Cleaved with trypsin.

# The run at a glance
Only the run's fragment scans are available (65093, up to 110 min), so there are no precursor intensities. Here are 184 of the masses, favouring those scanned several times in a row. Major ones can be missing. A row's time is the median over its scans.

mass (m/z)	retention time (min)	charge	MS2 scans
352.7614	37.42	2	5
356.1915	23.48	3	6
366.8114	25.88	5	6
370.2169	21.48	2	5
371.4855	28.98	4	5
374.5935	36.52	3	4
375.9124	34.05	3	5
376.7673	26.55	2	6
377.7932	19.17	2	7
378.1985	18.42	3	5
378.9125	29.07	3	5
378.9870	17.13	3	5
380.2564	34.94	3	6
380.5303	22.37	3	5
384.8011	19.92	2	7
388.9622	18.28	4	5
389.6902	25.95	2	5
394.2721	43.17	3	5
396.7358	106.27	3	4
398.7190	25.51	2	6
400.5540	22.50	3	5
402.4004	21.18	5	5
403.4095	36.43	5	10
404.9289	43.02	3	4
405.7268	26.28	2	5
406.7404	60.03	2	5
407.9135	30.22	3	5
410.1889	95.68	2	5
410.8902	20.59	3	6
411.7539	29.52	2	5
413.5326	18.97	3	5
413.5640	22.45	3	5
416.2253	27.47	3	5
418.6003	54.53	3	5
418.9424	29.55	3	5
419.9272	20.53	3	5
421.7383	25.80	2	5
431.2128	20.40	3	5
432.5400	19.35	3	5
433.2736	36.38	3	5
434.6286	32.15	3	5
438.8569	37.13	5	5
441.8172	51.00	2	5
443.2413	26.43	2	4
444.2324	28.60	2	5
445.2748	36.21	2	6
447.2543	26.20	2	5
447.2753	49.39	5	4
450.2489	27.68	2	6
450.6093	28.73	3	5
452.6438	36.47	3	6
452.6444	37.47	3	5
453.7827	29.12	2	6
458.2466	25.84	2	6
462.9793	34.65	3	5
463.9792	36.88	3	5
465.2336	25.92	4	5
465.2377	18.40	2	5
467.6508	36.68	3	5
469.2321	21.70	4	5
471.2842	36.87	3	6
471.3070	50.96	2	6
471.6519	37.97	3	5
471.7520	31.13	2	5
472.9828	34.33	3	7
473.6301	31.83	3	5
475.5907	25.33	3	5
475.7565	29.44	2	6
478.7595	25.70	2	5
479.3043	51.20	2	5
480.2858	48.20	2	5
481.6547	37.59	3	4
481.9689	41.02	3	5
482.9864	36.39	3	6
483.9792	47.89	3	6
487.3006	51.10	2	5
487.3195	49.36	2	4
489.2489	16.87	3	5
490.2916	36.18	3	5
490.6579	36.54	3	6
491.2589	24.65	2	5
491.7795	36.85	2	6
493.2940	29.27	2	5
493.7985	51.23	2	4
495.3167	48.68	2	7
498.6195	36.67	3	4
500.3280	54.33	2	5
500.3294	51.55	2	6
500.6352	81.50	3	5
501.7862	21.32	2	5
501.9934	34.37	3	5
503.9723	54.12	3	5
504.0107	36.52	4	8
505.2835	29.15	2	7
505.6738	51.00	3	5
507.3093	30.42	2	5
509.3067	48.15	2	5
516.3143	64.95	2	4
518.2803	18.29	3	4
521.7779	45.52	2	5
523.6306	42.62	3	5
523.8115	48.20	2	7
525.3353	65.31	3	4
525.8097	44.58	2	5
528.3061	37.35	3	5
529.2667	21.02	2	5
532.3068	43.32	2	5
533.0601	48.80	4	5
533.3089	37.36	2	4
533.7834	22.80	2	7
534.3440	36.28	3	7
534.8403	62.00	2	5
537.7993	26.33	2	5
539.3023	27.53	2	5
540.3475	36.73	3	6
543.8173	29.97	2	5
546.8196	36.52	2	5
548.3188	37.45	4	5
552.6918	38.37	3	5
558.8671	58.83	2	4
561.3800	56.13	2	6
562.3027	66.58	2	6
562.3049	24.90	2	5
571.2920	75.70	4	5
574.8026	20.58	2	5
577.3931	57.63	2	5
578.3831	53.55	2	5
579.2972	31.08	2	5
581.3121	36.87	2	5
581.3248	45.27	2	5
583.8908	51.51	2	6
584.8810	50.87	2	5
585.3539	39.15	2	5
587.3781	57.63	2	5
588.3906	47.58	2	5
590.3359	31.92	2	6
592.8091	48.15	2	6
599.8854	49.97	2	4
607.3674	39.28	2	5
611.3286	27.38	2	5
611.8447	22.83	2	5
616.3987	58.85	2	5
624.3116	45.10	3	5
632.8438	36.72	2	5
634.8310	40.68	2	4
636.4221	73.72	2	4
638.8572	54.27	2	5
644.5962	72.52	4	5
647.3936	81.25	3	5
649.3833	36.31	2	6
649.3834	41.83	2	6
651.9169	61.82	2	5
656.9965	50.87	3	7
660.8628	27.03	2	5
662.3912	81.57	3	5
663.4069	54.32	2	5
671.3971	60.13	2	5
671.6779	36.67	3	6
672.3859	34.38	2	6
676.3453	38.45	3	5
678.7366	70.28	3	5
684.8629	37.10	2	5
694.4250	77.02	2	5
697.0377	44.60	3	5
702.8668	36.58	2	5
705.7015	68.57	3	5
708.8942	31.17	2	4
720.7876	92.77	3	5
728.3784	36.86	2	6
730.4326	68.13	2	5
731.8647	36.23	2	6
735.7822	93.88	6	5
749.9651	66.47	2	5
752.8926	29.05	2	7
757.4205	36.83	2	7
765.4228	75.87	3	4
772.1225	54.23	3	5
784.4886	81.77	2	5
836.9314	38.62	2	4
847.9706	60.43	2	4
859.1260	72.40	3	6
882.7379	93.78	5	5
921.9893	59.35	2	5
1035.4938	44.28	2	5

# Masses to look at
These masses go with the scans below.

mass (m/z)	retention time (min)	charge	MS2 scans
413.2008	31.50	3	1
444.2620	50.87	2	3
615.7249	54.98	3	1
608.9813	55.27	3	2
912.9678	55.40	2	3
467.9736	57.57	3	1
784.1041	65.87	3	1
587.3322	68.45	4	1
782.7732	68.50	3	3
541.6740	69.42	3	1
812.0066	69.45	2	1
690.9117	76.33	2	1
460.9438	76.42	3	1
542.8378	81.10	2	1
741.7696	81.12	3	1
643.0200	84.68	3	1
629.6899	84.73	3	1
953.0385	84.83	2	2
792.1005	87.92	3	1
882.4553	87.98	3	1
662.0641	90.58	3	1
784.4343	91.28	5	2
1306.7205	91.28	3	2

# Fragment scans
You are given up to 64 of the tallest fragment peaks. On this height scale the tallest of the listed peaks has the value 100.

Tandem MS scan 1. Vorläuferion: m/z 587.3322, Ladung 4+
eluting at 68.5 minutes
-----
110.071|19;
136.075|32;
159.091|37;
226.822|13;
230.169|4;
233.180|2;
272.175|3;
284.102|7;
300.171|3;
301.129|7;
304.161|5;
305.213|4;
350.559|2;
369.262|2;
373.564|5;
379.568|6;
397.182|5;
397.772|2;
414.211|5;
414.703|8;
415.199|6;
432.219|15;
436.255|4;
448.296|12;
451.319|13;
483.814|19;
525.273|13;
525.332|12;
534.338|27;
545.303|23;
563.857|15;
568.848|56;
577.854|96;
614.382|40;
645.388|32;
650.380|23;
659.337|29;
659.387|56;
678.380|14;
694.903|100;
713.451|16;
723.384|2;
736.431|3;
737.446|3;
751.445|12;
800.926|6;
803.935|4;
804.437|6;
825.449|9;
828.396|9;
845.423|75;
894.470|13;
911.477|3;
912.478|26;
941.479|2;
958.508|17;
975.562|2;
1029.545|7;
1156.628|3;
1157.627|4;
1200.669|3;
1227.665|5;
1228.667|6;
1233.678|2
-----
Sequence: [+304.2071]-K[+304.2071]GTATSYAIWNLQER (prob. 99%)
Identified fragments:
-----
110.071|19 "?";
136.075|32 "immonium Y";
159.091|37 "immonium W";
226.822|13 "?";
230.169|4 "?";
233.180|2 "?";
272.175|3 "internal IW-CO";
284.102|7 "?";
300.171|3 "internal IW";
301.129|7 "internal WN";
304.161|5 "y2";
305.213|4 "whole tag";
350.559|2 "?";
369.262|2 "b1++";
373.564|5 "?";
379.568|6 "?";
397.182|5 "?";
397.772|2 "b2++";
414.211|5 "y3-H2O";
414.703|8 "y6-NH3++";
415.199|6 "?";
432.219|15 "y3";
436.255|4 "?";
448.296|12 "b3++";
451.319|13 "?";
483.814|19 "b4++";
525.273|13 "?";
525.332|12 "b5-H2O++";
534.338|27 "b5++";
545.303|23 "y4";
563.857|15 "?";
568.848|56 "b6-H2O++";
577.854|96 "b6++";
614.382|40 "?";
645.388|32 "?";
650.380|23 "b7-H2O++";
659.337|29 "?";
659.387|56 "b7++";
678.380|14 "?";
694.903|100 "b8++";
713.451|16 "?";
723.384|2 "?";
736.431|3 "?";
737.446|3 "?";
751.445|12 "b9++";
800.926|6 "?";
803.935|4 "?";
804.437|6 "?";
825.449|9 "?";
828.396|9 "y6-NH3";
845.423|75 "y6";
894.470|13 "?";
911.477|3 "?";
912.478|26 "?";
941.479|2 "y7-NH3";
958.508|17 "y7";
975.562|2 "?";
1029.545|7 "y8";
1156.628|3 "?";
1157.627|4 "?";
1200.669|3 "?";
1227.665|5 "?";
1228.667|6 "?";
1233.678|2 "?"
-----

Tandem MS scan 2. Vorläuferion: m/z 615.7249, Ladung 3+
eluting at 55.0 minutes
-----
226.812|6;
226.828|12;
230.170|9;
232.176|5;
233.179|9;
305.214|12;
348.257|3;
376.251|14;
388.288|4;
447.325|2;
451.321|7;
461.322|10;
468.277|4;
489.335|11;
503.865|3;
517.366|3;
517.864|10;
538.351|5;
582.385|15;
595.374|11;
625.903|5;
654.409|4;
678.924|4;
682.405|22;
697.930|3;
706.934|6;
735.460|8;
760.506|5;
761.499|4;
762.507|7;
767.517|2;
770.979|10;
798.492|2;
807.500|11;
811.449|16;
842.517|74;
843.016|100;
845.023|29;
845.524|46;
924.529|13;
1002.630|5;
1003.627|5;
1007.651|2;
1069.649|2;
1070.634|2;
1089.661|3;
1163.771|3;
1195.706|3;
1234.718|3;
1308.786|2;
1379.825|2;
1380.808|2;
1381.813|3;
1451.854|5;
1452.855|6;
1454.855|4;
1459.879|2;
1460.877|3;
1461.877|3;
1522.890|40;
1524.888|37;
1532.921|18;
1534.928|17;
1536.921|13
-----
Sequence: [+304.2071]-ALK[+304.2071]LESGSK[+304.2071] (prob. 99%)
Identified fragments:
-----
226.812|6 "?";
226.828|12 "?";
230.170|9 "?";
232.176|5 "?";
233.179|9 "?";
305.214|12 "whole tag";
348.257|3 "a1";
376.251|14 "b1";
388.288|4 "?";
447.325|2 "?";
451.321|7 "y1";
461.322|10 "b3++";
468.277|4 "?";
489.335|11 "b2";
503.865|3 "?";
517.366|3 "?";
517.864|10 "b4++";
538.351|5 "y2";
582.385|15 "b5++";
595.374|11 "y3";
625.903|5 "b6++";
654.409|4 "b7++";
678.924|4 "y7++";
682.405|22 "y4";
697.930|3 "b8++";
706.934|6 "?";
735.460|8 "y8++";
760.506|5 "?";
761.499|4 "?";
762.507|7 "?";
767.517|2 "?";
770.979|10 "?";
798.492|2 "?";
807.500|11 "?";
811.449|16 "y5";
842.517|74 "?";
843.016|100 "?";
845.023|29 "?";
845.524|46 "?";
924.529|13 "y6";
1002.630|5 "?";
1003.627|5 "?";
1007.651|2 "?";
1069.649|2 "?";
1070.634|2 "?";
1089.661|3 "?";
1163.771|3 "b5";
1195.706|3 "?";
1234.718|3 "?";
1308.786|2 "?";
1379.825|2 "?";
1380.808|2 "?";
1381.813|3 "?";
1451.854|5 "?";
1452.855|6 "?";
1454.855|4 "?";
1459.879|2 "?";
1460.877|3 "?";
1461.877|3 "?";
1522.890|40 "?";
1524.888|37 "?";
1532.921|18 "?";
1534.928|17 "?";
1536.921|13 "?"
-----

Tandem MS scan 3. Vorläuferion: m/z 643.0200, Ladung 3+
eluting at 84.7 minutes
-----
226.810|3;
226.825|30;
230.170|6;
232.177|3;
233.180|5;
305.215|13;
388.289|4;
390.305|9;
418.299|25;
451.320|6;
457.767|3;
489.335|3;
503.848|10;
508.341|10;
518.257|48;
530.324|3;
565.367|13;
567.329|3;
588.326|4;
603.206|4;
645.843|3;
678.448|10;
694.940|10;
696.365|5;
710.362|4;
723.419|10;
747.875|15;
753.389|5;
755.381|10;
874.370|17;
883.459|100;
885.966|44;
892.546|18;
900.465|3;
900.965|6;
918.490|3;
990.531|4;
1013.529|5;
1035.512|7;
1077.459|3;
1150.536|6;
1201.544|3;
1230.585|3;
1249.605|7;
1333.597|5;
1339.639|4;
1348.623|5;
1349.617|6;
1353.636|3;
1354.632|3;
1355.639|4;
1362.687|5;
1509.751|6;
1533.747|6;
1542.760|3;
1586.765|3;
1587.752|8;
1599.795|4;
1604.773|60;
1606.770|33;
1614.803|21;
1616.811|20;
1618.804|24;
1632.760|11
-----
Sequence: [+304.2071]-LFIVDSMASEGK[+304.2071] + a sodium ion in place of a proton (+21.982 Da) (site open) (prob. 90%)
Identified fragments:
-----
226.810|3 "?";
226.825|30 "?";
230.170|6 "?";
232.177|3 "?";
233.180|5 "?";
305.215|13 "whole tag";
388.289|4 "?";
390.305|9 "a1";
418.299|25 "b1";
451.320|6 "y1";
457.767|3 "?";
489.335|3 "?";
503.848|10 "?";
508.341|10 "y2";
518.257|48 "y7++";
530.324|3 "?";
565.367|13 "b2";
567.329|3 "?";
588.326|4 "?";
603.206|4 "?";
645.843|3 "?";
678.448|10 "b3";
694.940|10 "?";
696.365|5 "?";
710.362|4 "?";
723.419|10 "?";
747.875|15 "?";
753.389|5 "?";
755.381|10 "y11++";
874.370|17 "?";
883.459|100 "?";
885.966|44 "?";
892.546|18 "b5";
900.465|3 "?";
900.965|6 "?";
918.490|3 "?";
990.531|4 "?";
1013.529|5 "?";
1035.512|7 "y7";
1077.459|3 "?";
1150.536|6 "y8";
1201.544|3 "?";
1230.585|3 "?";
1249.605|7 "y9";
1333.597|5 "?";
1339.639|4 "?";
1348.623|5 "?";
1349.617|6 "?";
1353.636|3 "?";
1354.632|3 "?";
1355.639|4 "?";
1362.687|5 "y10";
1509.751|6 "y11";
1533.747|6 "?";
1542.760|3 "?";
1586.765|3 "?";
1587.752|8 "?";
1599.795|4 "?";
1604.773|60 "?";
1606.770|33 "?";
1614.803|21 "?";
1616.811|20 "?";
1618.804|24 "?";
1632.760|11 "?"
-----

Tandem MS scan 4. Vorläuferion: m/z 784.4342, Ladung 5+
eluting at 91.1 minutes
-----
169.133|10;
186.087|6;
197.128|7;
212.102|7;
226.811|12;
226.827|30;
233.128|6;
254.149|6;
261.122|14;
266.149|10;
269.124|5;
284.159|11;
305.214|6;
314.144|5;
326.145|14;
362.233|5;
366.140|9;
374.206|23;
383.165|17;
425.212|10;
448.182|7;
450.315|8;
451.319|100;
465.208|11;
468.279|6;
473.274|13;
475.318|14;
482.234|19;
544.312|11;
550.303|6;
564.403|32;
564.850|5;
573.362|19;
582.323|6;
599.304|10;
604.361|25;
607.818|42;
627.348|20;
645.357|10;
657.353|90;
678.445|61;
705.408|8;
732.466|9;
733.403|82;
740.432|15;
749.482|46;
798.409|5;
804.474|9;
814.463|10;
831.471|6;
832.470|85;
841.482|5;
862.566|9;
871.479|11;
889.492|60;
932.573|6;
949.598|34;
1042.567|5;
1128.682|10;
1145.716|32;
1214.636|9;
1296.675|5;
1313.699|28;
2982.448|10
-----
Sequence: [+304.2071]-GIEEVGPNNVPYIVATITSNSAGGQPVSLANLK[+304.2071] (prob. 90%)
Identified fragments:
-----
169.133|10 "internal VP-CO";
186.087|6 "internal GQ";
197.128|7 "internal VP";
212.102|7 "internal PN";
226.811|12 "?";
226.827|30 "?";
233.128|6 "internal PY-CO";
254.149|6 "internal VGP";
261.122|14 "internal PY";
266.149|10 "internal PVS-H2O";
269.124|5 "internal GPN";
284.159|11 "internal PVS";
305.214|6 "whole tag";
314.144|5 "internal AGGQ";
326.145|14 "internal PNN";
362.233|5 "b1";
366.140|9 "?";
374.206|23 "internal PYI";
383.165|17 "internal GPNN";
425.212|10 "internal PNNV";
448.182|7 "?";
450.315|8 "?";
451.319|100 "y1";
465.208|11 "?";
468.279|6 "internal PVSLA";
473.274|13 "internal VPYI";
475.318|14 "b2";
482.234|19 "?";
544.312|11 "internal PYIVA";
550.303|6 "?";
564.403|32 "y2";
564.850|5 "y8-NH3++";
573.362|19 "y8++";
582.323|6 "internal PVSLAN";
599.304|10 "?";
604.361|25 "b3";
607.818|42 "?";
627.348|20 "?";
645.357|10 "internal PYIVAT";
657.353|90 "?";
678.445|61 "y3";
705.408|8 "a4";
732.466|9 "?";
733.403|82 "b4";
740.432|15 "?";
749.482|46 "y4";
798.409|5 "?";
804.474|9 "a5";
814.463|10 "b5-H2O";
831.471|6 "?";
832.470|85 "b5";
841.482|5 "?";
862.566|9 "y5";
871.479|11 "b6-H2O";
889.492|60 "b6";
932.573|6 "y6-NH3";
949.598|34 "y6";
1042.567|5 "?";
1128.682|10 "y8-NH3";
1145.716|32 "y8";
1214.636|9 "b9";
1296.675|5 "b10-NH3";
1313.699|28 "b10";
2982.448|10 "?"
-----

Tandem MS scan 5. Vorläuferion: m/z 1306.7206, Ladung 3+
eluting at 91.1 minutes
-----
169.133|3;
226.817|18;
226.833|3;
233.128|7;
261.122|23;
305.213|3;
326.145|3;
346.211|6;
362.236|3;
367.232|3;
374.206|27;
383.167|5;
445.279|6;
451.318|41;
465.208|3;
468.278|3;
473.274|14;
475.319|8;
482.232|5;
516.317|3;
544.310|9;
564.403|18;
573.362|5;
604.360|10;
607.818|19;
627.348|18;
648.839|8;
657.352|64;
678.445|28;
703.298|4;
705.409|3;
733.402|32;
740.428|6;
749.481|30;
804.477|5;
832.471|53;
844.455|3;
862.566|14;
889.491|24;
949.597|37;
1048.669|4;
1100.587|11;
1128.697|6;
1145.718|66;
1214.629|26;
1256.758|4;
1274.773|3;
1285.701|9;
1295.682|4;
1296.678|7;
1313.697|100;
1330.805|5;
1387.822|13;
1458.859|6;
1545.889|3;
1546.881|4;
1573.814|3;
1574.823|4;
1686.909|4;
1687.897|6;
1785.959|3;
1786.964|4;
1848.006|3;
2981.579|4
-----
Same neutral mass as scan 4, in a different charge state and at about the same time. Recurring here: scan 4's y1, y2, y3, y4, y5, y6, y8 and y8++.
Sequence: [+304.2071]-GIEEVGPNNVPYIVATITSNSAGGQPVSLANLK[+304.2071] (prob. 99%)
Identified fragments:
-----
169.133|3 "?";
226.817|18 "?";
226.833|3 "?";
233.128|7 "internal PY-CO";
261.122|23 "internal PY";
305.213|3 "whole tag";
326.145|3 "internal PNN";
346.211|6 "?";
362.236|3 "b1";
367.232|3 "?";
374.206|27 "internal PYI";
383.167|5 "internal GPNN";
445.279|6 "?";
451.318|41 "y1";
465.208|3 "?";
468.278|3 "internal PVSLA";
473.274|14 "internal VPYI";
475.319|8 "b2";
482.232|5 "?";
516.317|3 "?";
544.310|9 "internal PYIVA";
564.403|18 "y2";
573.362|5 "y8++";
604.360|10 "b3";
607.818|19 "?";
627.348|18 "?";
648.839|8 "?";
657.352|64 "?";
678.445|28 "y3";
703.298|4 "?";
705.409|3 "a4";
733.402|32 "b4";
740.428|6 "?";
749.481|30 "y4";
804.477|5 "a5";
832.471|53 "b5";
844.455|3 "?";
862.566|14 "y5";
889.491|24 "b6";
949.597|37 "y6";
1048.669|4 "y7";
1100.587|11 "b8";
1128.697|6 "y8-NH3";
1145.718|66 "y8";
1214.629|26 "b9";
1256.758|4 "y9-NH3";
1274.773|3 "?";
1285.701|9 "a10";
1295.682|4 "b10-H2O";
1296.678|7 "b10-NH3";
1313.697|100 "b10";
1330.805|5 "y10";
1387.822|13 "y11";
1458.859|6 "y12";
1545.889|3 "y13";
1546.881|4 "y13 M+1";
1573.814|3 "b12";
1574.823|4 "b12 M+1";
1686.909|4 "b13";
1687.897|6 "?";
1785.959|3 "b14";
1786.964|4 "b14 M+1";
1848.006|3 "y16";
2981.579|4 "?"
-----

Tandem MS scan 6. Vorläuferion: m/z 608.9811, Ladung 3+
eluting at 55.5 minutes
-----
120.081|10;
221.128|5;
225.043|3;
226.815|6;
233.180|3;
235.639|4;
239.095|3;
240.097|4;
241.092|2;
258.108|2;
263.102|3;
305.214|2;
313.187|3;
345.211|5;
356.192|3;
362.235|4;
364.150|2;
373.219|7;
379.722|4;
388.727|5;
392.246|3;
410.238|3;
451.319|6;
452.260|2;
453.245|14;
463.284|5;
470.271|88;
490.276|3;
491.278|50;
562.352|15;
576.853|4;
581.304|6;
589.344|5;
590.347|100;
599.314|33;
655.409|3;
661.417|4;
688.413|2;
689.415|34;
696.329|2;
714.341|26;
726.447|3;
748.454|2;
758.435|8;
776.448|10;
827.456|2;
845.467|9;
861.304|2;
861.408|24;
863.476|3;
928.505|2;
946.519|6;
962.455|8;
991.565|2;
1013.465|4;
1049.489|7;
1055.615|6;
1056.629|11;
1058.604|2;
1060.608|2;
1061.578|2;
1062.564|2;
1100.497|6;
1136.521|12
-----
Sequence: [+304.2071]-GEVVSSTFDEPPTR (prob. 99%)
Identified fragments:
-----
120.081|10 "immonium F";
221.128|5 "?";
225.043|3 "?";
226.815|6 "?";
233.180|3 "?";
235.639|4 "y4++";
239.095|3 "?";
240.097|4 "?";
241.092|2 "?";
258.108|2 "?";
263.102|3 "internal FD";
305.214|2 "whole tag";
313.187|3 "?";
345.211|5 "?";
356.192|3 "y3-NH3";
362.235|4 "b1";
364.150|2 "internal TFD";
373.219|7 "y3";
379.722|4 "?";
388.727|5 "?";
392.246|3 "?";
410.238|3 "?";
451.319|6 "?";
452.260|2 "y4-H2O";
453.245|14 "y4-NH3";
463.284|5 "a2";
470.271|88 "y4";
490.276|3 "?";
491.278|50 "b2";
562.352|15 "a3";
576.853|4 "?";
581.304|6 "y5-H2O";
589.344|5 "?";
590.347|100 "b3";
599.314|33 "y5";
655.409|3 "?";
661.417|4 "a4";
688.413|2 "?";
689.415|34 "b4";
696.329|2 "y6-H2O";
714.341|26 "y6";
726.447|3 "?";
748.454|2 "a5";
758.435|8 "b5-H2O";
776.448|10 "b5";
827.456|2 "?";
845.467|9 "b6-H2O";
861.304|2 "?";
861.408|24 "y7";
863.476|3 "b6";
928.505|2 "?";
946.519|6 "b7-H2O";
962.455|8 "y8";
991.565|2 "?";
1013.465|4 "?";
1049.489|7 "y9";
1055.615|6 "?";
1056.629|11 "?";
1058.604|2 "?";
1060.608|2 "?";
1061.578|2 "?";
1062.564|2 "?";
1100.497|6 "?";
1136.521|12 "y10"
-----

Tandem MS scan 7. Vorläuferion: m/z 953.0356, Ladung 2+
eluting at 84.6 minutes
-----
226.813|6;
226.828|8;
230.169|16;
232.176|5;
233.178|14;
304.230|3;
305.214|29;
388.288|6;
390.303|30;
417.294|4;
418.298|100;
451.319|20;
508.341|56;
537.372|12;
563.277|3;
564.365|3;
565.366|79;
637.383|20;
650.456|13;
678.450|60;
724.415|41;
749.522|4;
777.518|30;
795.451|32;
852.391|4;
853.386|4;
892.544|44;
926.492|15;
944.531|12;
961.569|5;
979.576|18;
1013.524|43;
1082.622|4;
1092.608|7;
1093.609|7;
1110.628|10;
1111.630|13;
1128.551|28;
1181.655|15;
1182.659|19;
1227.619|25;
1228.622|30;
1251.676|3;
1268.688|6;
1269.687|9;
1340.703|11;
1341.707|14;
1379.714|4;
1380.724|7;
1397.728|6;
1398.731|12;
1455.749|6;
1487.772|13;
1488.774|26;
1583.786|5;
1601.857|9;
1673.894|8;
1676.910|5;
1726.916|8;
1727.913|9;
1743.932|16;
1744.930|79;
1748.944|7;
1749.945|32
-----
Against scan 3, the neutral mass is about 21.98 Da lighter. Shared peaks include that scan's b1, b2, b3, b5, y1 and y2. Moved by the same mass: that scan's y7 to 1013.524, y8 to 1128.551, y9 to 1227.619, y10 to 1340.703, y11 to 1487.772.
Sequence: [+304.2071]-LFIVDSMASEGK[+304.2071] (prob. 99%)
Identified fragments:
-----
226.813|6 "?";
226.828|8 "?";
230.169|16 "?";
232.176|5 "?";
233.178|14 "?";
304.230|3 "?";
305.214|29 "whole tag";
388.288|6 "?";
390.303|30 "a1";
417.294|4 "?";
418.298|100 "b1";
451.319|20 "y1";
508.341|56 "y2";
537.372|12 "a2";
563.277|3 "?";
564.365|3 "?";
565.366|79 "b2";
637.383|20 "y3";
650.456|13 "a3";
678.450|60 "b3";
724.415|41 "y4";
749.522|4 "a4";
777.518|30 "b4";
795.451|32 "y5";
852.391|4 "?";
853.386|4 "?";
892.544|44 "b5";
926.492|15 "y6";
944.531|12 "precursor-NH3++";
961.569|5 "b6-H2O";
979.576|18 "b6";
1013.524|43 "y7";
1082.622|4 "?";
1092.608|7 "b7-H2O";
1093.609|7 "b7-H2O M+1";
1110.628|10 "?";
1111.630|13 "?";
1128.551|28 "y8";
1181.655|15 "b8";
1182.659|19 "b8 M+1";
1227.619|25 "y9";
1228.622|30 "y9 M+1";
1251.676|3 "?";
1268.688|6 "b9";
1269.687|9 "b9 M+1";
1340.703|11 "y10";
1341.707|14 "y10 M+1";
1379.714|4 "b10-H2O";
1380.724|7 "?";
1397.728|6 "b10";
1398.731|12 "?";
1455.749|6 "?";
1487.772|13 "y11";
1488.774|26 "?";
1583.786|5 "?";
1601.857|9 "?";
1673.894|8 "?";
1676.910|5 "?";
1726.916|8 "?";
1727.913|9 "?";
1743.932|16 "?";
1744.930|79 "?";
1748.944|7 "?";
1749.945|32 "?"
-----

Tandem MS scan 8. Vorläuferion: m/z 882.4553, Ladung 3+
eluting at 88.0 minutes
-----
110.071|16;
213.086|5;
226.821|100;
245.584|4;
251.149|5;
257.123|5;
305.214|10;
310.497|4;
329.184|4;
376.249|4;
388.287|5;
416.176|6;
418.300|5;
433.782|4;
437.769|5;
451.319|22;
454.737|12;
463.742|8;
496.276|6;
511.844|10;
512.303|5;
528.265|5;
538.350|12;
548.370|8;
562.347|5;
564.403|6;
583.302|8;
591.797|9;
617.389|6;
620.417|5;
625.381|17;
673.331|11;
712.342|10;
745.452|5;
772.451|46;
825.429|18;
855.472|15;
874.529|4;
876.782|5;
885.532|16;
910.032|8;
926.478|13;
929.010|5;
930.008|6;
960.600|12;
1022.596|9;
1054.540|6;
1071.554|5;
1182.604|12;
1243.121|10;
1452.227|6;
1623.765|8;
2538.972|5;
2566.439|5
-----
Sequence: [+304.2071]-YDELTQQYFMHIFSSK[+304.2071] (prob. 99%)
Identified fragments:
-----
110.071|16 "immonium H";
213.086|5 "?";
226.821|100 "?";
245.584|4 "?";
251.149|5 "?";
257.123|5 "?";
305.214|10 "whole tag";
310.497|4 "?";
329.184|4 "?";
376.249|4 "?";
388.287|5 "?";
416.176|6 "internal FMH";
418.300|5 "?";
433.782|4 "?";
437.769|5 "?";
451.319|22 "y1";
454.737|12 "?";
463.742|8 "?";
496.276|6 "?";
511.844|10 "?";
512.303|5 "?";
528.265|5 "?";
538.350|12 "y2";
548.370|8 "?";
562.347|5 "?";
564.403|6 "?";
583.302|8 "b2";
591.797|9 "?";
617.389|6 "?";
620.417|5 "?";
625.381|17 "y3";
673.331|11 "?";
712.342|10 "b3";
745.452|5 "?";
772.451|46 "y4";
825.429|18 "b4";
855.472|15 "?";
874.529|4 "?";
876.782|5 "precursor-NH3+++";
885.532|16 "y5";
910.032|8 "?";
926.478|13 "b5";
929.010|5 "?";
930.008|6 "?";
960.600|12 "?";
1022.596|9 "y6";
1054.540|6 "b6";
1071.554|5 "?";
1182.604|12 "b7";
1243.121|10 "?";
1452.227|6 "?";
1623.765|8 "b10";
2538.972|5 "?";
2566.439|5 "?"
-----

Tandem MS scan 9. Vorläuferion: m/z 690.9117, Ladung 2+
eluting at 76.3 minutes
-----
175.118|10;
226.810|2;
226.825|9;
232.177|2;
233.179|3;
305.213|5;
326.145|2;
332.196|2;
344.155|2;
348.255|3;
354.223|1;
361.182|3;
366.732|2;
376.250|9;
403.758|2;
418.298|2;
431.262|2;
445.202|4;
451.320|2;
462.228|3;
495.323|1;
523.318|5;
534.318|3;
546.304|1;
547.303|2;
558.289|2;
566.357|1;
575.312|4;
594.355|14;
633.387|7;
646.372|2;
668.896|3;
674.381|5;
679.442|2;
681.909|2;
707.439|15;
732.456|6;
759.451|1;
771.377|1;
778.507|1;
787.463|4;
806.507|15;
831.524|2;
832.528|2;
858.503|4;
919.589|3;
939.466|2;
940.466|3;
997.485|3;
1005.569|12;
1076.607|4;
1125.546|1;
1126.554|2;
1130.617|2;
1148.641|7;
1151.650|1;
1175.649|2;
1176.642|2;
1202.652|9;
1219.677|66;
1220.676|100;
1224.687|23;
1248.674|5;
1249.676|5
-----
Sequence: [+304.2071]-AFAIVITGER (prob. 99%)
Identified fragments:
-----
175.118|10 "y1";
226.810|2 "?";
226.825|9 "?";
232.177|2 "?";
233.179|3 "?";
305.213|5 "whole tag";
326.145|2 "?";
332.196|2 "internal FAI";
344.155|2 "y3-NH3";
348.255|3 "a1";
354.223|1 "?";
361.182|3 "y3";
366.732|2 "?";
376.250|9 "b1";
403.758|2 "?";
418.298|2 "?";
431.262|2 "internal FAIV";
445.202|4 "y4-NH3";
451.320|2 "?";
462.228|3 "y4";
495.323|1 "a2";
523.318|5 "b2";
534.318|3 "?";
546.304|1 "?";
547.303|2 "?";
558.289|2 "y5-NH3";
566.357|1 "a3";
575.312|4 "y5";
594.355|14 "b3";
633.387|7 "?";
646.372|2 "?";
668.896|3 "?";
674.381|5 "y6";
679.442|2 "a4";
681.909|2 "precursor-H2O++";
707.439|15 "b4";
732.456|6 "?";
759.451|1 "?";
771.377|1 "?";
778.507|1 "a5";
787.463|4 "y7";
806.507|15 "b5";
831.524|2 "?";
832.528|2 "?";
858.503|4 "y8";
919.589|3 "b6";
939.466|2 "?";
940.466|3 "?";
997.485|3 "?";
1005.569|12 "y9";
1076.607|4 "?";
1125.546|1 "?";
1126.554|2 "?";
1130.617|2 "?";
1148.641|7 "?";
1151.650|1 "?";
1175.649|2 "?";
1176.642|2 "?";
1202.652|9 "?";
1219.677|66 "?";
1220.676|100 "?";
1224.687|23 "?";
1248.674|5 "?";
1249.676|5 "?"
-----
Another precursor seems to contribute: [+304.2071]-TQVVVLGAGPAGYSAAFR, 3+, precursor 690.05. Ions: b2 534.318, b3 633.387, b4 732.456, y7 771.377, b5 831.524, y9 939.466

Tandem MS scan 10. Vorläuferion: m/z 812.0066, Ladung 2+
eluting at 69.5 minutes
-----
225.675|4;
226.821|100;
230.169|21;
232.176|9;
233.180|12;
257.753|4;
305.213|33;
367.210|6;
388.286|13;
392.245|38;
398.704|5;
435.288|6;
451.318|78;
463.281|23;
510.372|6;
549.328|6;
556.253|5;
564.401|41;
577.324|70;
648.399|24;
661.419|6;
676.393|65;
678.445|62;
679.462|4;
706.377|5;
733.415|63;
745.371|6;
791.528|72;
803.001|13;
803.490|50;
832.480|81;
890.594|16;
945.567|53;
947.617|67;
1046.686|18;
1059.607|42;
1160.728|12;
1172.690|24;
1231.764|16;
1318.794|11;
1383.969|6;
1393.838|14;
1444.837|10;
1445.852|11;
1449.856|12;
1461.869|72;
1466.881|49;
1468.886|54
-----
Sequence: [+304.2071]-SANVGVLNLK[+304.2071] (prob. 99%)
Identified fragments:
-----
225.675|4 "?";
226.821|100 "?";
230.169|21 "?";
232.176|9 "?";
233.180|12 "?";
257.753|4 "?";
305.213|33 "whole tag";
367.210|6 "?";
388.286|13 "?";
392.245|38 "b1";
398.704|5 "?";
435.288|6 "a2";
451.318|78 "y1";
463.281|23 "b2";
510.372|6 "?";
549.328|6 "a3";
556.253|5 "?";
564.401|41 "y2";
577.324|70 "b3";
648.399|24 "a4";
661.419|6 "y3-NH3";
676.393|65 "b4";
678.445|62 "y3";
679.462|4 "?";
706.377|5 "?";
733.415|63 "b5";
745.371|6 "?";
791.528|72 "y4";
803.001|13 "precursor-H2O++";
803.490|50 "precursor-NH3++";
832.480|81 "b6";
890.594|16 "y5";
945.567|53 "b7";
947.617|67 "y6";
1046.686|18 "y7";
1059.607|42 "b8";
1160.728|12 "y8";
1172.690|24 "b9";
1231.764|16 "y9";
1318.794|11 "?";
1383.969|6 "?";
1393.838|14 "?";
1444.837|10 "?";
1445.852|11 "?";
1449.856|12 "?";
1461.869|72 "?";
1466.881|49 "?";
1468.886|54 "?"
-----

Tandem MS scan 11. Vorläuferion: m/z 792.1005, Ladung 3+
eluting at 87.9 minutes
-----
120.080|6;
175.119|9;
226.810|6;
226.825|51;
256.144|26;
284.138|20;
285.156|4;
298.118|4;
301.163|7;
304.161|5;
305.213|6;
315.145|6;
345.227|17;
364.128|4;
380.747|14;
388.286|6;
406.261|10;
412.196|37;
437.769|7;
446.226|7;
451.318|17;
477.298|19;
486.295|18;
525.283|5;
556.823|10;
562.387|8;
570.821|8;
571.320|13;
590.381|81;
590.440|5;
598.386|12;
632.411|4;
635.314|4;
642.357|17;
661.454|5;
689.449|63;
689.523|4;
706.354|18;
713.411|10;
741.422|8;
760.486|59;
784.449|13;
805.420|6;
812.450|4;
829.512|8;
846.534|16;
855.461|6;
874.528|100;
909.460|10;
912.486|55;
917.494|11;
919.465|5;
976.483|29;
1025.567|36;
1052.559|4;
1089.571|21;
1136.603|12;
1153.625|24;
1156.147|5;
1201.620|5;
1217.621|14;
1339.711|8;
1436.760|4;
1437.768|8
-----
Sequence: [+304.2071]-TALVANPWQLGNVAAM[+15.9949]LER (prob. 99%)
Identified fragments:
-----
120.080|6 "?";
175.119|9 "y1";
226.810|6 "?";
226.825|51 "?";
256.144|26 "internal PW-CO";
284.138|20 "internal PW";
285.156|4 "internal VAN";
298.118|4 "?";
301.163|7 "?";
304.161|5 "y2";
305.213|6 "whole tag";
315.145|6 "internal WQ";
345.227|17 "?";
364.128|4 "?";
380.747|14 "?";
388.286|6 "?";
406.261|10 "b1";
412.196|37 "internal PWQ";
437.769|7 "?";
446.226|7 "?";
451.318|17 "?";
477.298|19 "b2";
486.295|18 "?";
525.283|5 "internal PWQL";
556.823|10 "?";
562.387|8 "a3";
570.821|8 "?";
571.320|13 "y5-CH4SO";
590.381|81 "b3";
590.440|5 "?";
598.386|12 "?";
632.411|4 "?";
635.314|4 "y5";
642.357|17 "y6-CH4SO";
661.454|5 "a4";
689.449|63 "b4";
689.523|4 "?";
706.354|18 "y6";
713.411|10 "?";
741.422|8 "y7-CH4SO";
760.486|59 "b5";
784.449|13 "?";
805.420|6 "y7";
812.450|4 "?";
829.512|8 "?";
846.534|16 "a6";
855.461|6 "y8-CH4SO";
874.528|100 "b6";
909.460|10 "?";
912.486|55 "y9-CH4SO";
917.494|11 "?";
919.465|5 "y8";
976.483|29 "y9";
1025.567|36 "y10-CH4SO";
1052.559|4 "?";
1089.571|21 "y10";
1136.603|12 "?";
1153.625|24 "y11-CH4SO";
1156.147|5 "?";
1201.620|5 "?";
1217.621|14 "y11";
1339.711|8 "y12-CH4SO";
1436.760|4 "y13-CH4SO";
1437.768|8 "?"
-----

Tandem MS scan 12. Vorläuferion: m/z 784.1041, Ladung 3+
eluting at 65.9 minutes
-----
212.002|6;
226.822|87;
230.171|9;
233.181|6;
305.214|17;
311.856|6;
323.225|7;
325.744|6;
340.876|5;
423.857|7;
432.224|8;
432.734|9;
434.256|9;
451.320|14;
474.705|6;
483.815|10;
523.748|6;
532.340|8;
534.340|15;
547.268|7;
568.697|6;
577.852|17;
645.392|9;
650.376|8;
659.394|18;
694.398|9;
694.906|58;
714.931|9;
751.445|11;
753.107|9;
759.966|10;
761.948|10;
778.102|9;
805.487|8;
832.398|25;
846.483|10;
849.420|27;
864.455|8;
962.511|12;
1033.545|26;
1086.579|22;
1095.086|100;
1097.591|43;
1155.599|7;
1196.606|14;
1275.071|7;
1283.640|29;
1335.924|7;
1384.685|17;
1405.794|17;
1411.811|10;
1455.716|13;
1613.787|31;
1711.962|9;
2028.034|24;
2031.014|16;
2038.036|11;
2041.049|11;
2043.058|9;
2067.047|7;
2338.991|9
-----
Against scan 1, this peptide measures about 3.99 Da heavier. Shared peaks include scan 1's b4++, b5++, b6++, b7++, b8++, b9++ and y3. Moved by the same mass: that scan's y6 to 849.420, y7 to 962.511, y8 to 1033.545.
Sequence: [+304.2071]-K[+304.2071]GTATSYAIW[+3.9949]NLQER (prob. 90%)
Identified fragments:
-----
212.002|6 "?";
226.822|87 "?";
230.171|9 "?";
233.181|6 "?";
305.214|17 "whole tag";
311.856|6 "?";
323.225|7 "?";
325.744|6 "?";
340.876|5 "?";
423.857|7 "?";
432.224|8 "y3";
432.734|9 "?";
434.256|9 "?";
451.320|14 "?";
474.705|6 "?";
483.815|10 "b4++";
523.748|6 "?";
532.340|8 "?";
534.340|15 "b5++";
547.268|7 "?";
568.697|6 "?";
577.852|17 "b6++";
645.392|9 "?";
650.376|8 "b7-H2O++";
659.394|18 "b7++";
694.398|9 "?";
694.906|58 "b8++";
714.931|9 "?";
751.445|11 "b9++";
753.107|9 "?";
759.966|10 "?";
761.948|10 "?";
778.102|9 "precursor-H2O+++";
805.487|8 "?";
832.398|25 "y6-NH3";
846.483|10 "b10++";
849.420|27 "y6";
864.455|8 "?";
962.511|12 "y7";
1033.545|26 "y8";
1086.579|22 "?";
1095.086|100 "?";
1097.591|43 "?";
1155.599|7 "?";
1196.606|14 "y9";
1275.071|7 "?";
1283.640|29 "y10";
1335.924|7 "?";
1384.685|17 "y11";
1405.794|17 "?";
1411.811|10 "?";
1455.716|13 "y12";
1613.787|31 "y14";
1711.962|9 "?";
2028.034|24 "?";
2031.014|16 "?";
2038.036|11 "?";
2041.049|11 "?";
2043.058|9 "?";
2067.047|7 "?";
2338.991|9 "?"
-----

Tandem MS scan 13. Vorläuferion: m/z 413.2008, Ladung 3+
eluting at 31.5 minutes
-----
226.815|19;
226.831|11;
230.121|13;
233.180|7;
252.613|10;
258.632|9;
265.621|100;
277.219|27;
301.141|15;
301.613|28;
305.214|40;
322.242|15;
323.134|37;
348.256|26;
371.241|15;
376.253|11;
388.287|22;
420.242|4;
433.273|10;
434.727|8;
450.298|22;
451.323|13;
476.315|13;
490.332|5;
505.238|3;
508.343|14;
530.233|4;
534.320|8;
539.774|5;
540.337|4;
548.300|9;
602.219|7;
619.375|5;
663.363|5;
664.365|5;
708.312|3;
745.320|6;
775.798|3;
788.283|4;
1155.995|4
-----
Sequence: none found

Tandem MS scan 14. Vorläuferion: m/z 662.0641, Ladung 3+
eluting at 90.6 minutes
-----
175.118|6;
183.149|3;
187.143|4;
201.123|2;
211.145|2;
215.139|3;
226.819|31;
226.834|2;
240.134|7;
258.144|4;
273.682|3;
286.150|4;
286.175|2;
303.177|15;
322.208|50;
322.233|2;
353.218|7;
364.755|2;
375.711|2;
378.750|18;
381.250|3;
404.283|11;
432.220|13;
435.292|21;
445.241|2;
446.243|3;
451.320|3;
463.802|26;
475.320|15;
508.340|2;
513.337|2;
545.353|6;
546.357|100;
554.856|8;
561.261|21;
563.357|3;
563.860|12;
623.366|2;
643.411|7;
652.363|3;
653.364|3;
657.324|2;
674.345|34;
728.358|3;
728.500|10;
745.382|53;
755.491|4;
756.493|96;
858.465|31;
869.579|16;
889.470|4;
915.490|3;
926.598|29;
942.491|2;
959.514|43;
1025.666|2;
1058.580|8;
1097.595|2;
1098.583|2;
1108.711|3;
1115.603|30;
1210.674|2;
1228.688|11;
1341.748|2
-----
Sequence: [+304.2071]-VAAPILGVTLALEEQR (prob. 99%)
Identified fragments:
-----
175.118|6 "y1";
183.149|3 "internal PI-CO";
187.143|4 "internal TL-CO";
201.123|2 "internal VT";
211.145|2 "internal PI";
215.139|3 "internal TL";
226.819|31 "?";
226.834|2 "?";
240.134|7 "internal AAP";
258.144|4 "internal GVT";
273.682|3 "?";
286.150|4 "y2-NH3";
286.175|2 "internal TLA";
303.177|15 "y2";
322.208|50 "?";
322.233|2 "?";
353.218|7 "internal AAPI";
364.755|2 "?";
375.711|2 "?";
378.750|18 "?";
381.250|3 "internal PILG";
404.283|11 "b1";
432.220|13 "y3";
435.292|21 "?";
445.241|2 "?";
446.243|3 "?";
451.320|3 "?";
463.802|26 "?";
475.320|15 "b2";
508.340|2 "?";
513.337|2 "?";
545.353|6 "?";
546.357|100 "b3";
554.856|8 "?";
561.261|21 "y4";
563.357|3 "?";
563.860|12 "?";
623.366|2 "?";
643.411|7 "b4";
652.363|3 "?";
653.364|3 "?";
657.324|2 "y5-NH3";
674.345|34 "y5";
728.358|3 "y6-NH3";
728.500|10 "a5";
745.382|53 "y6";
755.491|4 "?";
756.493|96 "b5";
858.465|31 "y7";
869.579|16 "b6";
889.470|4 "?";
915.490|3 "?";
926.598|29 "b7";
942.491|2 "y8-NH3";
959.514|43 "y8";
1025.666|2 "b8";
1058.580|8 "y9";
1097.595|2 "y10-H2O";
1098.583|2 "y10-NH3";
1108.711|3 "b9-H2O";
1115.603|30 "y10";
1210.674|2 "y11-H2O";
1228.688|11 "y11";
1341.748|2 "?"
-----

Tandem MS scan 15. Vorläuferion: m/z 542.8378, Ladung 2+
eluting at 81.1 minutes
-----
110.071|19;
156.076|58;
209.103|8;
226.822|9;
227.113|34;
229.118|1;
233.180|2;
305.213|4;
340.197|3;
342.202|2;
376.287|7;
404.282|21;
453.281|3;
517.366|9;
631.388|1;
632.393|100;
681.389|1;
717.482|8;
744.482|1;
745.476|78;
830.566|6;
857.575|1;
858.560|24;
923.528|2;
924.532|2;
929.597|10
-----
Sequence: [+304.2071]-VLDLIAH (prob. 99%)
Identified fragments:
-----
110.071|19 "immonium H";
156.076|58 "y1";
209.103|8 "y2-H2O";
226.822|9 "?";
227.113|34 "y2";
229.118|1 "internal LD";
233.180|2 "?";
305.213|4 "whole tag";
340.197|3 "y3";
342.202|2 "internal LDL";
376.287|7 "a1";
404.282|21 "b1";
453.281|3 "y4";
517.366|9 "b2";
631.388|1 "?";
632.393|100 "b3";
681.389|1 "y6";
717.482|8 "a4";
744.482|1 "?";
745.476|78 "b4";
830.566|6 "a5";
857.575|1 "?";
858.560|24 "b5";
923.528|2 "?";
924.532|2 "?";
929.597|10 "b6"
-----

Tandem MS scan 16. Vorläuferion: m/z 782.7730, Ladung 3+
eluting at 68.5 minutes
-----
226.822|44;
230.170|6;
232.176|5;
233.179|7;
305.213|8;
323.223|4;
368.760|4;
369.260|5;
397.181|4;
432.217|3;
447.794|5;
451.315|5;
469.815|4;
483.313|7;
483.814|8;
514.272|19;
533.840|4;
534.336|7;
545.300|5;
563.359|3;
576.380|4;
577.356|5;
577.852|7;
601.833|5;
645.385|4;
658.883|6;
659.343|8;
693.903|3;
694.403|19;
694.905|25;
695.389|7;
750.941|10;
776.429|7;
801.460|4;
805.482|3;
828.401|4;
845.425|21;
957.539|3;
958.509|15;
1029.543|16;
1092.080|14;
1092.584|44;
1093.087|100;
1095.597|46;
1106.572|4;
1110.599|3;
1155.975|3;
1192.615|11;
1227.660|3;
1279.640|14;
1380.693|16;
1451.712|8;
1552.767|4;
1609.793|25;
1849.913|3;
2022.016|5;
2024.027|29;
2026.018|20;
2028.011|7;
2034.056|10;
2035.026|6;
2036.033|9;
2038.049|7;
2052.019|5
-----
The same neutral mass as scan 1, at another charge and at about the same time. Recurring here: that scan's b5++, b6++, b8++, y3, y4, y6, y7 and y8.
Sequence: [+304.2071]-K[+304.2071]GTATSYAIWNLQER (prob. 99%)
Identified fragments:
-----
226.822|44 "?";
230.170|6 "?";
232.176|5 "?";
233.179|7 "?";
305.213|8 "whole tag";
323.223|4 "?";
368.760|4 "?";
369.260|5 "b1++";
397.181|4 "?";
432.217|3 "y3";
447.794|5 "?";
451.315|5 "?";
469.815|4 "?";
483.313|7 "?";
483.814|8 "b4++";
514.272|19 "?";
533.840|4 "?";
534.336|7 "b5++";
545.300|5 "y4";
563.359|3 "?";
576.380|4 "?";
577.356|5 "?";
577.852|7 "b6++";
601.833|5 "?";
645.385|4 "?";
658.883|6 "?";
659.343|8 "y5";
693.903|3 "?";
694.403|19 "?";
694.905|25 "b8++";
695.389|7 "?";
750.941|10 "?";
776.429|7 "?";
801.460|4 "?";
805.482|3 "?";
828.401|4 "y6-NH3";
845.425|21 "y6";
957.539|3 "?";
958.509|15 "y7";
1029.543|16 "y8";
1092.080|14 "?";
1092.584|44 "?";
1093.087|100 "?";
1095.597|46 "?";
1106.572|4 "?";
1110.599|3 "?";
1155.975|3 "?";
1192.615|11 "y9";
1227.660|3 "?";
1279.640|14 "y10";
1380.693|16 "y11";
1451.712|8 "y12";
1552.767|4 "y13";
1609.793|25 "y14";
1849.913|3 "?";
2022.016|5 "?";
2024.027|29 "?";
2026.018|20 "?";
2028.011|7 "?";
2034.056|10 "?";
2035.026|6 "?";
2036.033|9 "?";
2038.049|7 "?";
2052.019|5 "?"
-----

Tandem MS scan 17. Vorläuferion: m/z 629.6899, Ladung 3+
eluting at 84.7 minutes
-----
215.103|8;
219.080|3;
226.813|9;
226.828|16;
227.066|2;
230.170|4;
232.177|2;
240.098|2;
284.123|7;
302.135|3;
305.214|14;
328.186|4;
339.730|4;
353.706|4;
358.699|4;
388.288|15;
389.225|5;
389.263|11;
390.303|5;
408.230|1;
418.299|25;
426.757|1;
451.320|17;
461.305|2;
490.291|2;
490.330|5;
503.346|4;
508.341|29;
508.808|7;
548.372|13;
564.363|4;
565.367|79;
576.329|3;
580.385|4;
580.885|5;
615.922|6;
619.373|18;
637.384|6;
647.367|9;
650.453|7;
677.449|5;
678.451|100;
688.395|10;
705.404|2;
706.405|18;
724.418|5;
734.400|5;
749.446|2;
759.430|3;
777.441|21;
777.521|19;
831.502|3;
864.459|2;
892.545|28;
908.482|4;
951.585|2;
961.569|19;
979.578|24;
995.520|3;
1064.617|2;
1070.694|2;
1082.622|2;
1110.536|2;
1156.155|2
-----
Sequence: no confident match

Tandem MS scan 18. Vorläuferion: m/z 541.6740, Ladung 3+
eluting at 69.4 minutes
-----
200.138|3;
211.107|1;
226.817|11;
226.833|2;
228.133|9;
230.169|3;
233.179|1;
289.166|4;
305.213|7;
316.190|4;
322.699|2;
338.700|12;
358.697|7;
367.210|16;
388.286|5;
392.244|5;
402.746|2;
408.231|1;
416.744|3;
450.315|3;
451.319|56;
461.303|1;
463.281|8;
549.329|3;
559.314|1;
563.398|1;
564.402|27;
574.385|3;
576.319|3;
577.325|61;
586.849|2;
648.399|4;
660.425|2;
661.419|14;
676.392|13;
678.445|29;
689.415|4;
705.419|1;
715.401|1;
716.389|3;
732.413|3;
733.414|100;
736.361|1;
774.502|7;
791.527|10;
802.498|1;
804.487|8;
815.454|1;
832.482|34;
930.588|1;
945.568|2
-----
Same neutral mass as scan 10, in a different charge state and at about the same time. The peaks in common include that scan's b4, b5, b6, b7, y1, y2, y3 and y4.
Sequence: [+304.2071]-SANVGVLNLK[+304.2071] (prob. 99%)
Identified fragments:
-----
200.138|3 "internal LN-CO";
211.107|1 "?";
226.817|11 "?";
226.833|2 "?";
228.133|9 "internal LN";
230.169|3 "?";
233.179|1 "?";
289.166|4 "?";
305.213|7 "whole tag";
316.190|4 "?";
322.699|2 "?";
338.700|12 "?";
358.697|7 "?";
367.210|16 "?";
388.286|5 "?";
392.244|5 "b1";
402.746|2 "?";
408.231|1 "?";
416.744|3 "?";
450.315|3 "?";
451.319|56 "y1";
461.303|1 "?";
463.281|8 "b2";
549.329|3 "a3";
559.314|1 "b3-H2O";
563.398|1 "?";
564.402|27 "y2";
574.385|3 "?";
576.319|3 "?";
577.325|61 "b3";
586.849|2 "?";
648.399|4 "a4";
660.425|2 "?";
661.419|14 "y3-NH3";
676.392|13 "b4";
678.445|29 "y3";
689.415|4 "?";
705.419|1 "a5";
715.401|1 "b5-H2O";
716.389|3 "b5-NH3";
732.413|3 "?";
733.414|100 "b5";
736.361|1 "?";
774.502|7 "y4-NH3";
791.527|10 "y4";
802.498|1 "?";
804.487|8 "a6";
815.454|1 "b6-NH3";
832.482|34 "b6";
930.588|1 "y6-NH3";
945.568|2 "b7"
-----

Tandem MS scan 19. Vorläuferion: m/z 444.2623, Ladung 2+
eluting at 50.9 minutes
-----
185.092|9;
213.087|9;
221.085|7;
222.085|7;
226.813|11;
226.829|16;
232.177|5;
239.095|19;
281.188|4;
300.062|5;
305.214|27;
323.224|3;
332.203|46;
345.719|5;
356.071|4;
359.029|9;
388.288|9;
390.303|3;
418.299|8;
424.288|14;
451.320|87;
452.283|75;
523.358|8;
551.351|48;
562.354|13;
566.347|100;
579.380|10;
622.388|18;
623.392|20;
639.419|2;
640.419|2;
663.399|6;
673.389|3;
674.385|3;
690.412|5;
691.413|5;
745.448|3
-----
Sequence: unknown

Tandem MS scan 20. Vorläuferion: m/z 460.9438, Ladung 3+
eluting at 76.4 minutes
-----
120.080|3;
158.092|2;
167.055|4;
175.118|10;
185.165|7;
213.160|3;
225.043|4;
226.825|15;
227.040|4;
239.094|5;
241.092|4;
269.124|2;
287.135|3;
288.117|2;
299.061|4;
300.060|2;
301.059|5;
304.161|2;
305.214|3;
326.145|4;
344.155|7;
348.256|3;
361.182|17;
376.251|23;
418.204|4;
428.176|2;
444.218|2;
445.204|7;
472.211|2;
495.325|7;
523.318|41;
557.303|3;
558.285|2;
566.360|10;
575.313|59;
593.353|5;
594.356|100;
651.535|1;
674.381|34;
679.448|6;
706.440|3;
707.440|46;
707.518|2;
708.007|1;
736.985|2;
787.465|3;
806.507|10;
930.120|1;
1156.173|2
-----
Same neutral mass as scan 9, in a different charge state and at about the same time. Recurring here: scan 9's b3, b4, b5, y1, y3, y5, y6 and y7.
Sequence: [+304.2071]-AFAIVITGER (prob. 99%)
Identified fragments:
-----
120.080|3 "immonium F";
158.092|2 "y1-NH3";
167.055|4 "?";
175.118|10 "y1";
185.165|7 "internal IV-CO";
213.160|3 "internal IV";
225.043|4 "?";
226.825|15 "?";
227.040|4 "?";
239.094|5 "?";
241.092|4 "?";
269.124|2 "?";
287.135|3 "y2-NH3";
288.117|2 "internal TGE";
299.061|4 "?";
300.060|2 "?";
301.059|5 "?";
304.161|2 "y2";
305.214|3 "whole tag";
326.145|4 "?";
344.155|7 "y3-NH3";
348.256|3 "a1";
361.182|17 "y3";
376.251|23 "b1";
418.204|4 "?";
428.176|2 "?";
444.218|2 "y4-H2O";
445.204|7 "y4-NH3";
472.211|2 "?";
495.325|7 "a2";
523.318|41 "b2";
557.303|3 "y5-H2O";
558.285|2 "y5-NH3";
566.360|10 "a3";
575.313|59 "y5";
593.353|5 "?";
594.356|100 "b3";
651.535|1 "?";
674.381|34 "y6";
679.448|6 "a4";
706.440|3 "?";
707.440|46 "b4";
707.518|2 "?";
708.007|1 "?";
736.985|2 "?";
787.465|3 "y7";
806.507|10 "b5";
930.120|1 "?";
1156.173|2 "?"
-----

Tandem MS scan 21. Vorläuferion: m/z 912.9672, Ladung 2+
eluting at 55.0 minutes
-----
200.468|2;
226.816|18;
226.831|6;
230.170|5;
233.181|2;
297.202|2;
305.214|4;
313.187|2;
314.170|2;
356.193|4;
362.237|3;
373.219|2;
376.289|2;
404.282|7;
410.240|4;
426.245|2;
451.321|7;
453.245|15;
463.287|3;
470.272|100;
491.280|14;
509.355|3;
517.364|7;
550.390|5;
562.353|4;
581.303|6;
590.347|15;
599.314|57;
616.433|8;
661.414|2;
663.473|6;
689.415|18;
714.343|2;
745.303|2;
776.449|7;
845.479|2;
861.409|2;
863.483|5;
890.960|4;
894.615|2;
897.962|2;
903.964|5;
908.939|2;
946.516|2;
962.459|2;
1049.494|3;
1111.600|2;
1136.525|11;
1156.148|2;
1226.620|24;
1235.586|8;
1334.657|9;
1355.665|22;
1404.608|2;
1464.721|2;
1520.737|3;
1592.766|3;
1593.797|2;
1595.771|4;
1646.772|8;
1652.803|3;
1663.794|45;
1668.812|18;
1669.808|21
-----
The same neutral mass as scan 6, at another charge. The peaks in common include that scan's y3, y4, y5, y6, y7, y8, y9 and y10.
Sequence: [+304.2071]-GEVVSSTFDEPPTR (prob. 99%)
Identified fragments:
-----
200.468|2 "?";
226.816|18 "?";
226.831|6 "?";
230.170|5 "?";
233.181|2 "?";
297.202|2 "?";
305.214|4 "whole tag";
313.187|2 "?";
314.170|2 "?";
356.193|4 "y3-NH3";
362.237|3 "b1";
373.219|2 "y3";
376.289|2 "?";
404.282|7 "?";
410.240|4 "?";
426.245|2 "?";
451.321|7 "?";
453.245|15 "y4-NH3";
463.287|3 "a2";
470.272|100 "y4";
491.280|14 "b2";
509.355|3 "?";
517.364|7 "?";
550.390|5 "?";
562.353|4 "a3";
581.303|6 "y5-H2O";
590.347|15 "b3";
599.314|57 "y5";
616.433|8 "?";
661.414|2 "?";
663.473|6 "?";
689.415|18 "b4";
714.343|2 "y6";
745.303|2 "?";
776.449|7 "b5";
845.479|2 "b6-H2O";
861.409|2 "y7";
863.483|5 "b6";
890.960|4 "?";
894.615|2 "?";
897.962|2 "?";
903.964|5 "precursor-H2O++";
908.939|2 "?";
946.516|2 "b7-H2O";
962.459|2 "y8";
1049.494|3 "y9";
1111.600|2 "b8";
1136.525|11 "y10";
1156.148|2 "?";
1226.620|24 "b9";
1235.586|8 "y11";
1334.657|9 "y12";
1355.665|22 "b10";
1404.608|2 "?";
1464.721|2 "?";
1520.737|3 "?";
1592.766|3 "?";
1593.797|2 "?";
1595.771|4 "?";
1646.772|8 "?";
1652.803|3 "?";
1663.794|45 "?";
1668.812|18 "?";
1669.808|21 "?"
-----

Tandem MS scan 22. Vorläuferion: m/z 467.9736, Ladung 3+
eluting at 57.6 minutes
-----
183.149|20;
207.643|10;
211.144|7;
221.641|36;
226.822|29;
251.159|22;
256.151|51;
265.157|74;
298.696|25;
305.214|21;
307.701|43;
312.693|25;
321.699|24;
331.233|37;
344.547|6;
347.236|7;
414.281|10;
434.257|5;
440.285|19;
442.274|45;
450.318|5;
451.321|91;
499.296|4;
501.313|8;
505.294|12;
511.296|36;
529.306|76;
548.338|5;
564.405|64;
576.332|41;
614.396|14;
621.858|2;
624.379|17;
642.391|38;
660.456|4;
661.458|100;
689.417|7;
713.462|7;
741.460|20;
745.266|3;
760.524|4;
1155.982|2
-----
Sequence: [+304.2071]-HSLVPLK[+304.2071] (prob. 99%)
Identified fragments:
-----
183.149|20 "internal PL-CO";
207.643|10 "?";
211.144|7 "internal PL";
221.641|36 "b1++";
226.822|29 "?";
251.159|22 "?";
256.151|51 "b2-H2O++";
265.157|74 "b2++";
298.696|25 "?";
305.214|21 "whole tag";
307.701|43 "?";
312.693|25 "b3-H2O++";
321.699|24 "b3++";
331.233|37 "y3++";
344.547|6 "?";
347.236|7 "?";
414.281|10 "a1";
434.257|5 "?";
440.285|19 "?";
442.274|45 "b1";
450.318|5 "?";
451.321|91 "y1";
499.296|4 "?";
501.313|8 "a2";
505.294|12 "?";
511.296|36 "b2-H2O";
529.306|76 "b2";
548.338|5 "?";
564.405|64 "y2";
576.332|41 "?";
614.396|14 "a3";
621.858|2 "?";
624.379|17 "b3-H2O";
642.391|38 "b3";
660.456|4 "?";
661.458|100 "y3";
689.417|7 "?";
713.462|7 "a4";
741.460|20 "b4";
745.266|3 "?";
760.524|4 "y4";
1155.982|2 "?"
-----

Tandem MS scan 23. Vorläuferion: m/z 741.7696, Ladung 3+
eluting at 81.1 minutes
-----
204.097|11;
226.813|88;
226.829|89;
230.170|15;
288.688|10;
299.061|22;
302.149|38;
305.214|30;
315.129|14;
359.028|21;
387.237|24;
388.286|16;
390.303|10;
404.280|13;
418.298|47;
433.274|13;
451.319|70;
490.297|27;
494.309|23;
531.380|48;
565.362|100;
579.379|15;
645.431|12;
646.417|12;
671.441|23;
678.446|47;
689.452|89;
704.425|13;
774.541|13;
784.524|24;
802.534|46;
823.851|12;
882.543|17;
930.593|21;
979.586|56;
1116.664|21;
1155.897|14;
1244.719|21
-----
Sequence: [+304.2071]-ILGTIQGEQPGFINK[+304.2071] (prob. 99%)
Identified fragments:
-----
204.097|11 "?";
226.813|88 "?";
226.829|89 "?";
230.170|15 "?";
288.688|10 "?";
299.061|22 "?";
302.149|38 "internal PGF";
305.214|30 "whole tag";
315.129|14 "internal QGE";
359.028|21 "?";
387.237|24 "?";
388.286|16 "?";
390.303|10 "a1";
404.280|13 "?";
418.298|47 "b1";
433.274|13 "?";
451.319|70 "y1";
490.297|27 "y6++";
494.309|23 "?";
531.380|48 "b2";
565.362|100 "y2";
579.379|15 "?";
645.431|12 "?";
646.417|12 "?";
671.441|23 "b4-H2O";
678.446|47 "y3";
689.452|89 "b4";
704.425|13 "?";
774.541|13 "a5";
784.524|24 "b5-H2O";
802.534|46 "b5";
823.851|12 "?";
882.543|17 "y5";
930.593|21 "b6";
979.586|56 "y6";
1116.664|21 "b8";
1155.897|14 "?";
1244.719|21 "b9"
-----

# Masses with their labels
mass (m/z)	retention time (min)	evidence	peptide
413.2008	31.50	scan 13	unknown
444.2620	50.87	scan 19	unknown
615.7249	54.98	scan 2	[+304.2071]-ALK[+304.2071]LESGSK[+304.2071]
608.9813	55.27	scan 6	[+304.2071]-GEVVSSTFDEPPTR
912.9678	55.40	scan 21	[+304.2071]-GEVVSSTFDEPPTR
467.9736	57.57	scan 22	[+304.2071]-HSLVPLK[+304.2071]
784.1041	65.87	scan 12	[+304.2071]-K[+304.2071]GTATSYAIW[+3.9949]NLQER
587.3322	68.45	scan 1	[+304.2071]-K[+304.2071]GTATSYAIWNLQER
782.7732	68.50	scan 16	[+304.2071]-K[+304.2071]GTATSYAIWNLQER
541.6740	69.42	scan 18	[+304.2071]-SANVGVLNLK[+304.2071]
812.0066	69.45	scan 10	[+304.2071]-SANVGVLNLK[+304.2071]
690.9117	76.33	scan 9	[+304.2071]-AFAIVITGER
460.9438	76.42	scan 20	[+304.2071]-AFAIVITGER
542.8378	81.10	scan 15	[+304.2071]-VLDLIAH
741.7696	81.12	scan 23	[+304.2071]-ILGTIQGEQPGFINK[+304.2071]
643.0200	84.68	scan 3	[+304.2071]-LFIVDSMASEGK[+304.2071] with a sodium ion in place of a proton (+21.982 Da) (unlocalised)
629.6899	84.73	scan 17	unknown
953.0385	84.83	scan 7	[+304.2071]-LFIVDSMASEGK[+304.2071]
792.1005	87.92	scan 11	[+304.2071]-TALVANPWQLGNVAAM[+15.9949]LER
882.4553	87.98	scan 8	[+304.2071]-YDELTQQYFMHIFSSK[+304.2071]
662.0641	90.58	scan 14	[+304.2071]-VAAPILGVTLALEEQR
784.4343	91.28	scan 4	[+304.2071]-GIEEVGPNNVPYIVATITSNSAGGQPVSLANLK[+304.2071]
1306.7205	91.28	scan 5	[+304.2071]-GIEEVGPNNVPYIVATITSNSAGGQPVSLANLK[+304.2071]